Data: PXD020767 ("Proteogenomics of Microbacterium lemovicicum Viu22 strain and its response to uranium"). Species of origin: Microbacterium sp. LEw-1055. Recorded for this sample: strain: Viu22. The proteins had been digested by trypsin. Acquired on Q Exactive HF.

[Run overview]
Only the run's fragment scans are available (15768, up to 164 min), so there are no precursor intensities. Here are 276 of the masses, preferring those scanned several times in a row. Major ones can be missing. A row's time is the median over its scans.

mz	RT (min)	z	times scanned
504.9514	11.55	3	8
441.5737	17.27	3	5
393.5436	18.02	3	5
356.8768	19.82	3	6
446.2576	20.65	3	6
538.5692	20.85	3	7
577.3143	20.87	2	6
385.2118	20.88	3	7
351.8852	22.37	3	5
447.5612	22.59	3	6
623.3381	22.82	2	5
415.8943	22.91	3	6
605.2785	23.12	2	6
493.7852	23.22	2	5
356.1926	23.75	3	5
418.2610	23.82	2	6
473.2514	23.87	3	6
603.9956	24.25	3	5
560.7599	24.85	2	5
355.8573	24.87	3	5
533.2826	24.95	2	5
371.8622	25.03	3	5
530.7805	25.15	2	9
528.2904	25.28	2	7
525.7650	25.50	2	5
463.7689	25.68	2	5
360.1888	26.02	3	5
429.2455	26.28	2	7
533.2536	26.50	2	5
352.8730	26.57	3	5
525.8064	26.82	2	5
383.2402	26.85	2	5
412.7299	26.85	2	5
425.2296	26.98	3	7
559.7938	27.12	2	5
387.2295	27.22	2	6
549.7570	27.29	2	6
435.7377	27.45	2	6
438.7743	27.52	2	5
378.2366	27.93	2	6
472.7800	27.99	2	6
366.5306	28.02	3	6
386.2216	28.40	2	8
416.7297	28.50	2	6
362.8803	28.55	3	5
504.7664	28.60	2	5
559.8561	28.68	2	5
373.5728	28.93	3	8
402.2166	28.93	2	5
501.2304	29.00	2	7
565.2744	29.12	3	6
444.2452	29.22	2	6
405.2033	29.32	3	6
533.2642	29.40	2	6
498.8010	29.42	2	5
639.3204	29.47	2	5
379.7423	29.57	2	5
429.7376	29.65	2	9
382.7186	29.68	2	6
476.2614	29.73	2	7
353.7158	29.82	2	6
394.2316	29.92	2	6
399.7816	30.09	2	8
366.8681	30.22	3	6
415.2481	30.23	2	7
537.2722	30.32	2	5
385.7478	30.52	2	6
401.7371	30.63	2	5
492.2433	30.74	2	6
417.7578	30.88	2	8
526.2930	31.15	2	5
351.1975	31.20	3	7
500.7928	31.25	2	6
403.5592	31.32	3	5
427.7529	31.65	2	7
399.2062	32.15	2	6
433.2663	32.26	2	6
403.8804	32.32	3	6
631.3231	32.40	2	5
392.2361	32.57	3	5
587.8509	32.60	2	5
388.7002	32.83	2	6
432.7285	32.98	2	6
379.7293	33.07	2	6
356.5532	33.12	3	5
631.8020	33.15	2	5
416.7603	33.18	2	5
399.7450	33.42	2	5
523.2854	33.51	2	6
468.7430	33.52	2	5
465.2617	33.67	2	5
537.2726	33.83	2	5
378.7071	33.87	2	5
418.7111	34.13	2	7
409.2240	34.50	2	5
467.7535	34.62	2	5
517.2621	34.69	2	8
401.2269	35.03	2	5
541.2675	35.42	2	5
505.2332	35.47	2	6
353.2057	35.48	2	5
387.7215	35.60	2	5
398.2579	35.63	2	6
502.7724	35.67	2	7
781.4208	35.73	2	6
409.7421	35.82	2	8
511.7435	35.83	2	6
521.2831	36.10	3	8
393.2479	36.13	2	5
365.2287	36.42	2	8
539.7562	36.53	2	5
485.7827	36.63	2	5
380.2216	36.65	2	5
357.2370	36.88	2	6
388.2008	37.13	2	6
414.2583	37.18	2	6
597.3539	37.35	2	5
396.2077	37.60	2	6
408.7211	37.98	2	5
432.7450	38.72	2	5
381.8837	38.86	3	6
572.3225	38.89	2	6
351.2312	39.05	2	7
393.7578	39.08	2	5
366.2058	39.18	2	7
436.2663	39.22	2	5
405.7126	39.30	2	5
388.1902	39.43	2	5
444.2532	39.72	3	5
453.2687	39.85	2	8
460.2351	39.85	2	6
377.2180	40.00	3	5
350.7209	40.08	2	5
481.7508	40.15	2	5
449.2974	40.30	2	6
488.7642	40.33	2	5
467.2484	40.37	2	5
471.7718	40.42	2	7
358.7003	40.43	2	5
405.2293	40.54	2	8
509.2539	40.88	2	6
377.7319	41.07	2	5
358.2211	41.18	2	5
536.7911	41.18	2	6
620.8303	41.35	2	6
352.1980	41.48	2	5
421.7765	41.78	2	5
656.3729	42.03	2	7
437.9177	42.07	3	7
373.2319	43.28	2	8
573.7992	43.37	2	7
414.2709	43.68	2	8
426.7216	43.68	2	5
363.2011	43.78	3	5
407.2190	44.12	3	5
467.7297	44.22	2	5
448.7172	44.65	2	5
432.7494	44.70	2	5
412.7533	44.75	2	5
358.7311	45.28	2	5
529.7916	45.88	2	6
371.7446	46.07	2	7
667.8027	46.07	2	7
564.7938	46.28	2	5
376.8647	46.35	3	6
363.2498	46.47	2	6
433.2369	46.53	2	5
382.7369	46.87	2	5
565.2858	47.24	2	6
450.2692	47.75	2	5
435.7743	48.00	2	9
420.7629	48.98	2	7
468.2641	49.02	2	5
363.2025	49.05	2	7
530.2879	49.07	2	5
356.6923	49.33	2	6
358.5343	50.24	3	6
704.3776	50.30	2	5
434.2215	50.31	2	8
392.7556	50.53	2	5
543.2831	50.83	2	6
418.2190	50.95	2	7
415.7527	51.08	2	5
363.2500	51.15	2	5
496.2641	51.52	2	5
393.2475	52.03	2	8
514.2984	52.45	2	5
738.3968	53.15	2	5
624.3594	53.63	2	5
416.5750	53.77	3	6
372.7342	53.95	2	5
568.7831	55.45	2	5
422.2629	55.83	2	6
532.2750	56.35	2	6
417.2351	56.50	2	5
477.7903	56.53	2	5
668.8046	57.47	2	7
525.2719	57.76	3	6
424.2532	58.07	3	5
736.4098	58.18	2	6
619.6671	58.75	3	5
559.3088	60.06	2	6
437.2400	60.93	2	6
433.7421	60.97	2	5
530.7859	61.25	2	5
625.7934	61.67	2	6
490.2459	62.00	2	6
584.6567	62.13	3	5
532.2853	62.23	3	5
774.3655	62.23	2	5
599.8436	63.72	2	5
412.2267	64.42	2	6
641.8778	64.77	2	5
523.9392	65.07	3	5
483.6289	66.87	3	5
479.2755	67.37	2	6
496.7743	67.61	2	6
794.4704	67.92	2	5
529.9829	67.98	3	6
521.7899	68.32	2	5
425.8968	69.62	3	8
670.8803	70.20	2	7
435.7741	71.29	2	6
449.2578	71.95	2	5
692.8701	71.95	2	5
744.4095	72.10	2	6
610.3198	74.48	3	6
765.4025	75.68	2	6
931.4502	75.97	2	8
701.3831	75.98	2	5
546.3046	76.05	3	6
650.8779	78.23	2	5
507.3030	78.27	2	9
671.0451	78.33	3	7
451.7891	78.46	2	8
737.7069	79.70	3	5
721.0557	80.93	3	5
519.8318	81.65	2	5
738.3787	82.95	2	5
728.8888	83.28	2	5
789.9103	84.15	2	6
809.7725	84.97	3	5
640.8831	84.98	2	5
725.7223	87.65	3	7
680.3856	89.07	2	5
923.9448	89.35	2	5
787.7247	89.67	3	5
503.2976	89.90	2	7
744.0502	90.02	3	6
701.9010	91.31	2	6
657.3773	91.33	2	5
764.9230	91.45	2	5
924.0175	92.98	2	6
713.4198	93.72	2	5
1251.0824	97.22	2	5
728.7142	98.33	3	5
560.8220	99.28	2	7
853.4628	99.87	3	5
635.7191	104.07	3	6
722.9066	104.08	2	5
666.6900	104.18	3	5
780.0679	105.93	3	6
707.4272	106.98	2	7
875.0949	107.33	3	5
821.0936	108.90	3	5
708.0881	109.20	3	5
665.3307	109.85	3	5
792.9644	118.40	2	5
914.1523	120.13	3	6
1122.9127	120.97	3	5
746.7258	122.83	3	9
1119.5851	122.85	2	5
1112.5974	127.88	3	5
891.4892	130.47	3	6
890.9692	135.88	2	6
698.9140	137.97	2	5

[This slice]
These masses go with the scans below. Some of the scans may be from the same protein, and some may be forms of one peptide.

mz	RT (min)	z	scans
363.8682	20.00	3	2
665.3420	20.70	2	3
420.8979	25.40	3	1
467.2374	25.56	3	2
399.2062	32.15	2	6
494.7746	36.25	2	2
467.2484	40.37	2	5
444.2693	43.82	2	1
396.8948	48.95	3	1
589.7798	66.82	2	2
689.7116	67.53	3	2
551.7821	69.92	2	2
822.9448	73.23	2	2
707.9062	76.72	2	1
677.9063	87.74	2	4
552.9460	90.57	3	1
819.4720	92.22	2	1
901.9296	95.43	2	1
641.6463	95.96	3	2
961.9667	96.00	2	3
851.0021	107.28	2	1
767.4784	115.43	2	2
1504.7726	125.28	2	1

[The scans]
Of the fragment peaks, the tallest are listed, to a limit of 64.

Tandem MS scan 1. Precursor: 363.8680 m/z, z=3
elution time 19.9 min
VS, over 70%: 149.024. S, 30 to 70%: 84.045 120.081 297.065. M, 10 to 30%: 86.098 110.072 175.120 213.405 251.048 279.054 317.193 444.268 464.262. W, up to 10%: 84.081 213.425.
Best candidate: GRVNQAFAAR
Match probability: 90%
Matched peaks:
ion	m/z
immonium F	120.081
immonium Q-NH3	84.045
y4	464.262
y3	317.193
y1	175.120

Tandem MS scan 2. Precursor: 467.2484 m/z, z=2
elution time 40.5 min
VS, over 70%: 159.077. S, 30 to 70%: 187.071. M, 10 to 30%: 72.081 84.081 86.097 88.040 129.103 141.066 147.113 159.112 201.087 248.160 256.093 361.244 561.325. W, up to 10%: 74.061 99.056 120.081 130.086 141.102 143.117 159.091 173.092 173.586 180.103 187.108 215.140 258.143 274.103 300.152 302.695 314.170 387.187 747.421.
Best candidate: DASVAELTK
Match probability: 99%
Matched peaks:
ion	m/z
a2	159.077
b2	187.071
y2	248.160
immonium V	72.081
internal SV-CO	159.112
y5	561.325
b3-H2O	256.093
y1	147.113
immonium L/I	86.097
internal AE	201.087
y1-H2O	129.103
y3	361.244
immonium K-NH3	84.081
a1	88.040
internal SVAE	387.187
b3	274.103
internal LT	215.140
internal SV	187.108
y1-NH3	130.086
y7	747.421
internal ASV	258.143
internal AEL	314.170
internal VAE	300.152
internal AE-CO	173.092
immonium T	74.061

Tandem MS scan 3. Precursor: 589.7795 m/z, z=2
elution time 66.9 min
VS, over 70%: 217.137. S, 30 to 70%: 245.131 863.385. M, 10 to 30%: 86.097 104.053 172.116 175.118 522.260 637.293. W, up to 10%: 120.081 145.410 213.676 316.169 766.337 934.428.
Best candidate: MLAPEDFAER
Match probability: 99%
Matched peaks:
ion	m/z
a2	217.137
b2	245.131
y7	863.385
immonium L/I	86.097
immonium M	104.053
y1	175.118
y4	522.260
y5	637.293
y8	934.428
immonium F	120.081
y6	766.337
b3	316.169

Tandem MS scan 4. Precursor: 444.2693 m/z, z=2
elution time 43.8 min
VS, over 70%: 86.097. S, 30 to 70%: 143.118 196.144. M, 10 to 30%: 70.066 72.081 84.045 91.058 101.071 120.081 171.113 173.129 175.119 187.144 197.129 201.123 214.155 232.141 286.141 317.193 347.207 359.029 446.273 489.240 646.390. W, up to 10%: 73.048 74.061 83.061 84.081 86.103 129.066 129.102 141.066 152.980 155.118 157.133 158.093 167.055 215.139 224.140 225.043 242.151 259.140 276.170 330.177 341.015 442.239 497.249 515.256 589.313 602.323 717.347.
Best candidate: QLSIVATR
Match probability: 99%
Matched peaks:
ion	m/z
immonium L/I	86.097
internal VA-CO	143.118
immonium V	72.081
y1	175.119
y4	446.273
y6	646.390
a2	214.155
immonium Q-NH3	84.045
internal LS-CO	173.129
internal VA	171.113
internal LS	201.123
y3	347.207
a1	101.071
b2-H2O	224.140
immonium T	74.061
y1-NH3	158.093
y2-NH3	259.140
b2	242.151
y3-NH3	330.177
y2	276.170

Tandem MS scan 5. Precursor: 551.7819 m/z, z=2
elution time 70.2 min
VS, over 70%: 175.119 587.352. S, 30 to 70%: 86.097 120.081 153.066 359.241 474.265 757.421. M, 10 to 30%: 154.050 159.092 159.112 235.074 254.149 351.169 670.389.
Best candidate: [Gln->pyro-Glu]-QAVSM[Oxidation]IDAIR
Match probability: 90%
Matched peaks:
ion	m/z
y5	587.352
y1	175.119
y7-CH4SO	757.421
immonium L/I	86.097
y4	474.265
y3	359.241
internal SM[Oxidation]	235.074
b4-H2O	351.169
a3	254.149
y6-CH4SO	670.389

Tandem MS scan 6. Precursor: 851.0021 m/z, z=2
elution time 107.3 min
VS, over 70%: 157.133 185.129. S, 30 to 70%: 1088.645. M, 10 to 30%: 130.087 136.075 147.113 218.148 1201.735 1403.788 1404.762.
Best candidate: AIIDSLDLLRPIYAK
Match probability: 90%
Matched peaks:
ion	m/z
a2	157.133
b2	185.129
y9	1088.645
y12	1403.788
y1-NH3	130.087
y2	218.148
immonium Y	136.075
y1	147.113
y10	1201.735

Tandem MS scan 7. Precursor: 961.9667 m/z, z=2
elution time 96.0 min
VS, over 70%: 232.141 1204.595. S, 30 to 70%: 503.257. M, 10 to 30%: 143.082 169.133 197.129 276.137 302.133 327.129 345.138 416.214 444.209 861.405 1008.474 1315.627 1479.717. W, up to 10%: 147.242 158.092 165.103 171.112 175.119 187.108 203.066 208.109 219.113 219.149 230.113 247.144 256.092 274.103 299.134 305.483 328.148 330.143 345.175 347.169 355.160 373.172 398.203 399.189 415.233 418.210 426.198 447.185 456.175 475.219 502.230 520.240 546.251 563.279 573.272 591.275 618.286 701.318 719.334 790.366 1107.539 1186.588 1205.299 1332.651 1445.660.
Best candidate: AASDVFQPVFAATDGVDGR
Match probability: 99%
Matched peaks:
ion	m/z
b12	1204.595
y2	232.141
y5	503.257
b4	345.138
b5	444.209
b2	143.082
y10	1008.474
a5	416.214
y14	1479.717
internal PV	197.129
b4-H2O	327.129
y9	861.405
internal SDV	302.133
y13-NH3	1315.627
internal PV-CO	169.133
y8	790.366
internal ASD	274.103
internal ASDV	373.172
y13	1332.651
b5-H2O	426.198
b7	719.334
y3	347.169
b6	591.275
internal ASD-H2O	256.092
internal VF-CO	219.149
internal VF	247.144
internal SD	203.066
y6	618.286
y1	175.119
y11	1107.539
a6	563.279
b7-H2O	701.318
b3	230.113
b6-H2O	573.272
internal PVFA	415.233
internal FA	219.113
b12-H2O	1186.588
y3-NH3	330.143
y1-NH3	158.092

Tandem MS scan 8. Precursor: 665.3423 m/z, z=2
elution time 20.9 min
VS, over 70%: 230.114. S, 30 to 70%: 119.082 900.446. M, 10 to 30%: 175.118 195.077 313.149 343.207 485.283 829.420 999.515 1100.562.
Best candidate: TQTVATQDAAPAR
Match probability: 99%
Matched peaks:
ion	m/z
b2	230.114
y9	900.446
y8	829.420
b3-H2O	313.149
y11	1100.562
y3	343.207
y1	175.118
y10	999.515
y5	485.283

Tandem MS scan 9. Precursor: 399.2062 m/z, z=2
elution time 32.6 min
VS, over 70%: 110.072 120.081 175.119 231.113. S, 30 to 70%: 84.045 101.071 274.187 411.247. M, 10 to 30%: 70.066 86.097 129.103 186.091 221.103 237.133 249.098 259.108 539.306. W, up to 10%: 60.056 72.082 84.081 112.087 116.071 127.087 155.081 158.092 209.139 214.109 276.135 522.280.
Best candidate: unknown

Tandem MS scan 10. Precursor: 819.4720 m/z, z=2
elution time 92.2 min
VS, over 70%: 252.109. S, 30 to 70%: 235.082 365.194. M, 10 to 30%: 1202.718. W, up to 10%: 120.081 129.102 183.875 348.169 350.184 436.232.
Best candidate: NHIAPVVLLTAFSQK
Match probability: 60%
Matched peaks:
ion	m/z
b2	252.109
b2-NH3	235.082
b3	365.194
y11	1202.718
b3-NH3	348.169
immonium F	120.081
b4	436.232
y1-H2O	129.102

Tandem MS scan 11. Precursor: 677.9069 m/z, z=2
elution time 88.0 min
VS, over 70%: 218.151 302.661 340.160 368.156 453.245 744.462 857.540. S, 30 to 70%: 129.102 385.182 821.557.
Best candidate: AGANAILGVSLAVAK
Match probability: 90%
Matched peaks:
ion	m/z
y9	857.540
b5-NH3	368.156
y2	218.151
y8	744.462
y1-H2O	129.102
b5	385.182

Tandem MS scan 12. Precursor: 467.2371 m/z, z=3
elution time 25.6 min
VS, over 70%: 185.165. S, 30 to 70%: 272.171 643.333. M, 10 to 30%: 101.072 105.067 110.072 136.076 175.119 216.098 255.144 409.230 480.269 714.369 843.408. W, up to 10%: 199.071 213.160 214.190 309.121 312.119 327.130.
Best candidate: LVESQEAYAHPR
Match probability: 99%
Matched peaks:
ion	m/z
a2	185.165
y2	272.171
y5	643.333
immonium H	110.072
y1	175.119
immonium Y	136.076
y7	843.408
y3	409.230
y6	714.369
immonium Q	101.072
y4	480.269
y2-NH3	255.144
internal SQ	216.098
b2	213.160

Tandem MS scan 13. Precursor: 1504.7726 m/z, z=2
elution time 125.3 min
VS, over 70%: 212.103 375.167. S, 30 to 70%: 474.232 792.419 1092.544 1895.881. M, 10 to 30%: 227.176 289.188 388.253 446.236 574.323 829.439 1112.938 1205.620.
Best candidate: ILLDPNYVNAGFGDVQSINSVAFADVAAK
Match probability: 60%
Matched peaks:
ion	m/z
internal PNY	375.167
y8	792.419
internal PNYV	474.232
y3	289.188
b2	227.176
y4	388.253
b7	829.439
y6	574.323

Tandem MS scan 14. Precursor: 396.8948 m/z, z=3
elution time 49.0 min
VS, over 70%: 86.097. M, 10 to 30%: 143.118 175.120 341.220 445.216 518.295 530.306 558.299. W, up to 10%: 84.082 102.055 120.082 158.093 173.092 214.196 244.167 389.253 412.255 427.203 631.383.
Best candidate: RNSSILETLR
Match probability: 99%
Matched peaks:
ion	m/z
immonium L/I	86.097
y1	175.120
a5	530.306
y4	518.295
b5	558.299
b4	445.216
y5	631.383
immonium E	102.055
y3	389.253
b4-H2O	427.203
y1-NH3	158.093

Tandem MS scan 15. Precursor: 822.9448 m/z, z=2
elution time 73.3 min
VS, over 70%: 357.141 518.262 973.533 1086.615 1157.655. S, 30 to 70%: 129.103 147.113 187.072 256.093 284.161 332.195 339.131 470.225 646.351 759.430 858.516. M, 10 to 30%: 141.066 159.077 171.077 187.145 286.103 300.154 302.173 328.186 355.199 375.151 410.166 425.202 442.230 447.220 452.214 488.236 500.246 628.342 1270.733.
Best candidate: ADSTLALDVLKADGQK
Match probability: 99%
Matched peaks:
ion	m/z
y11	1157.655
b4-H2O	357.141
y10	1086.615
y9	973.533
y5	518.262
y1-H2O	129.103
b2	187.072
y6	646.351
y3	332.195
y1	147.113
y7	759.430
b5-H2O	470.225
internal STL-H2O	284.161
b3-H2O	256.093
internal ALD	300.154
y12	1270.733
b4	375.151
y4	447.220
b5	488.236
y6-H2O	628.342
a2	159.077
internal LDV	328.186
y5-H2O	500.246
internal STL	302.173

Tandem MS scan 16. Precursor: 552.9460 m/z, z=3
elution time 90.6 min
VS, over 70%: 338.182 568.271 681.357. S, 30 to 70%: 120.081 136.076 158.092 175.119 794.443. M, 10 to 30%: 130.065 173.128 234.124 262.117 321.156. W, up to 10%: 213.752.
Best candidate: NFENSTAVLLTEYR
Match probability: 90%
Matched peaks:
ion	m/z
y4	568.271
y2	338.182
y5	681.357
y6	794.443
y1	175.119
immonium F	120.081
y1-NH3	158.092
immonium Y	136.076
a2	234.124
b2	262.117
y2-NH3	321.156

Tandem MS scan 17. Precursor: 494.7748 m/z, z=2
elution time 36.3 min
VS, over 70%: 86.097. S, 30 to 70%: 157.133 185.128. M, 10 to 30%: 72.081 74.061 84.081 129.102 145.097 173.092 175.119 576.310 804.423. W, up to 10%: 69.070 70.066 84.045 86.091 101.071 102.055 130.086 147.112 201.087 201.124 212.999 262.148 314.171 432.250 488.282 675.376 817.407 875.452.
Best candidate: IAEVGSGLSR
Match probability: 99%
Matched peaks:
ion	m/z
immonium L/I	86.097
a2	157.133
b2	185.128
y6	576.310
internal AE-CO	173.092
y1	175.119
immonium V	72.081
y8	804.423
y7	675.376
b3	314.171
internal LS	201.124
internal AE	201.087
y9	875.452
immonium E	102.055
immonium E-H2O	84.045
y4	432.250
y2	262.148

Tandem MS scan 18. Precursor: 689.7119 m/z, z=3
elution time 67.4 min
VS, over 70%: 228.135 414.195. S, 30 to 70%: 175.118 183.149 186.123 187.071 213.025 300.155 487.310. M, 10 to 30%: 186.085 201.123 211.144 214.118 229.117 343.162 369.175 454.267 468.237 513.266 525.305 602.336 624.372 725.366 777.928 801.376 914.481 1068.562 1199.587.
Best candidate: ADLNVPLKDAVITDDGRVR
Match probability: 90%
Matched peaks:
ion	m/z
internal LN	228.135
b4	414.195
internal PL-CO	183.149
b3	300.155
b2	187.071
y1	175.118
y4	487.310
internal NV-CO	186.123
y14++	777.928
internal PLKD	454.267
internal DL-CO	201.123
internal PLKDA	525.305
b5	513.266
internal DLN	343.162
internal PLKDAV	624.372
internal PL	211.144
internal NV	214.118
y7-NH3	801.376
internal DL	229.117
y5	602.336

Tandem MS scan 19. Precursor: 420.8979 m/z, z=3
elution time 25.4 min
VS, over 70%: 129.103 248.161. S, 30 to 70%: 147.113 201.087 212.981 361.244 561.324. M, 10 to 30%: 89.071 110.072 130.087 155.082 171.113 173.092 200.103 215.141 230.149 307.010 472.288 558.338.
Against scan 2, this peptide measures about 327.19 Da heavier. Shared peaks include scan 2's y1, y2, y3 and y5.
Best candidate: AQKDASVAELTK
Match probability: 90%
Matched peaks:
ion	m/z
y1-H2O	129.103
y2	248.161
y1	147.113
y5	561.324
internal AE	201.087
y3	361.244
internal LT	215.141
y1-NH3	130.087
internal VA	171.113
b2	200.103
y2-H2O	230.149
internal AE-CO	173.092

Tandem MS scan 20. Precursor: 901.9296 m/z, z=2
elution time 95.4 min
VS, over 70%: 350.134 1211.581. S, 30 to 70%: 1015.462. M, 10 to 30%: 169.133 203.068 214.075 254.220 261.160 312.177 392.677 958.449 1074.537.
Best candidate: SDFLEPVGPSFWERH
Match probability: 90%
Matched peaks:
ion	m/z
b3	350.134
y10	1211.581
y8	1015.462
b2	203.068
y2	312.177
y7	958.449
internal FL	261.160

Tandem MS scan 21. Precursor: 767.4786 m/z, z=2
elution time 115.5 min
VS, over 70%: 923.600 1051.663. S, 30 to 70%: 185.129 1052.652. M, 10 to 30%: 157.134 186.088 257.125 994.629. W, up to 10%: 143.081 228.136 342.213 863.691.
Best candidate: IAANLGAPVLLVLGGR
Match probability: 90%
Matched peaks:
ion	m/z
y9	923.600
y11	1051.663
b2	185.129
internal AAN	257.125
internal AN	186.088
a2	157.134
y10	994.629
internal NL	228.136
internal AA	143.081

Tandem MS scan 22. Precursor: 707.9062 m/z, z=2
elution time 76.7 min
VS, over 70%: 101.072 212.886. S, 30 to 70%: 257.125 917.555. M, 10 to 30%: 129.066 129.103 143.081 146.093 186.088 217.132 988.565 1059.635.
Best candidate: AGQVAAPFAGVVTVK
Match probability: 90%
Matched peaks:
ion	m/z
a2	101.072
b3	257.125
y9	917.555
b2	129.066
y11	1059.635
y10	988.565
internal GQ	186.088
y1-H2O	129.103
internal AA	143.081

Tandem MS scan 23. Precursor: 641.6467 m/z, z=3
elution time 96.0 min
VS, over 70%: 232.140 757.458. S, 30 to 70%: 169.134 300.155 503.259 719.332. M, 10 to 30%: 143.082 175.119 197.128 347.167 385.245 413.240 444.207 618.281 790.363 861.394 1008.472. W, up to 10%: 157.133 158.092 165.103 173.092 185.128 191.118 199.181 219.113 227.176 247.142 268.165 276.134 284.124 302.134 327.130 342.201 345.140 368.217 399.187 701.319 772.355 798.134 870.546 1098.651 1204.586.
The same neutral mass as scan 7, at another charge and at about the same time. The peaks in common include that scan's y1, y2, y3, y5, y6, y8, y9 and y10.
Best candidate: AASDVFQPVFAATDGVDGR
Match probability: 99%
Matched peaks:
ion	m/z
y2	232.140
y5	503.259
internal PV-CO	169.134
b7	719.332
b2	143.082
internal PV	197.128
y8	790.363
y10	1008.472
y6	618.281
b5	444.207
y1	175.119
y3	347.167
y9	861.394
internal FA	219.113
b4	345.140
internal SDV	302.134
y1-NH3	158.092
internal FQ	276.134
b12	1204.586
b4-H2O	327.130
b7-H2O	701.319
internal FA-CO	191.118
internal AT	173.092
internal VF	247.142
y8-H2O	772.355
internal SDV-H2O	284.124
Another precursor seems to contribute: LADLLPVATLTR [z=2] - b2 185.128, b3 300.155, b4 413.240, y7 757.458, y10 1098.651

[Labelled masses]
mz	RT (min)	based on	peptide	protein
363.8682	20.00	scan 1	GRVNQAFAAR	-
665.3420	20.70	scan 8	TQTVATQDAAPAR	-
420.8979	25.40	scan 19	AQKDASVAELTK	rplJ
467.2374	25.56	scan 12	LVESQEAYAHPR	-
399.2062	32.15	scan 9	unknown	-
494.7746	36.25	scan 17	IAEVGSGLSR	-
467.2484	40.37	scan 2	DASVAELTK	rplJ
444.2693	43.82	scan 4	QLSIVATR	-
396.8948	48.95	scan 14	RNSSILETLR	-
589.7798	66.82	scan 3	MLAPEDFAER	-
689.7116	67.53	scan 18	ADLNVPLKDAVITDDGRVR	-
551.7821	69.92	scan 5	[Gln->pyro-Glu]-QAVSM[Oxidation]IDAIR	-
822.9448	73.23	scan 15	ADSTLALDVLKADGQK	-
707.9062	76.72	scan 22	AGQVAAPFAGVVTVK	-
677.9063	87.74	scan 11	AGANAILGVSLAVAK	-
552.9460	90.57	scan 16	NFENSTAVLLTEYR	rplJ
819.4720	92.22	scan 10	NHIAPVVLLTAFSQK (uncertain)	Transcriptional regulatory protein PdtaR (A0A147F1Q7), if the peptide is right
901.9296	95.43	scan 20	SDFLEPVGPSFWERH	-
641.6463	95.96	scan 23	AASDVFQPVFAATDGVDGR	-
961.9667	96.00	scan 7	AASDVFQPVFAATDGVDGR	-
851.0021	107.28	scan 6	AIIDSLDLLRPIYAK	-
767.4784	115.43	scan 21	IAANLGAPVLLVLGGR	Phosphate acetyltransferase (A0A147EUD9)
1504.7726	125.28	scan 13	ILLDPNYVNAGFGDVQSINSVAFADVAAK (uncertain)	-

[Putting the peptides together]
- Scans 2, 16 and 19: 3 peptides of Large ribosomal subunit protein uL10 (rplJ, A0A2T7WY59, Microbacterium testaceum). These scans cover residues 2-27 of its 171 residues.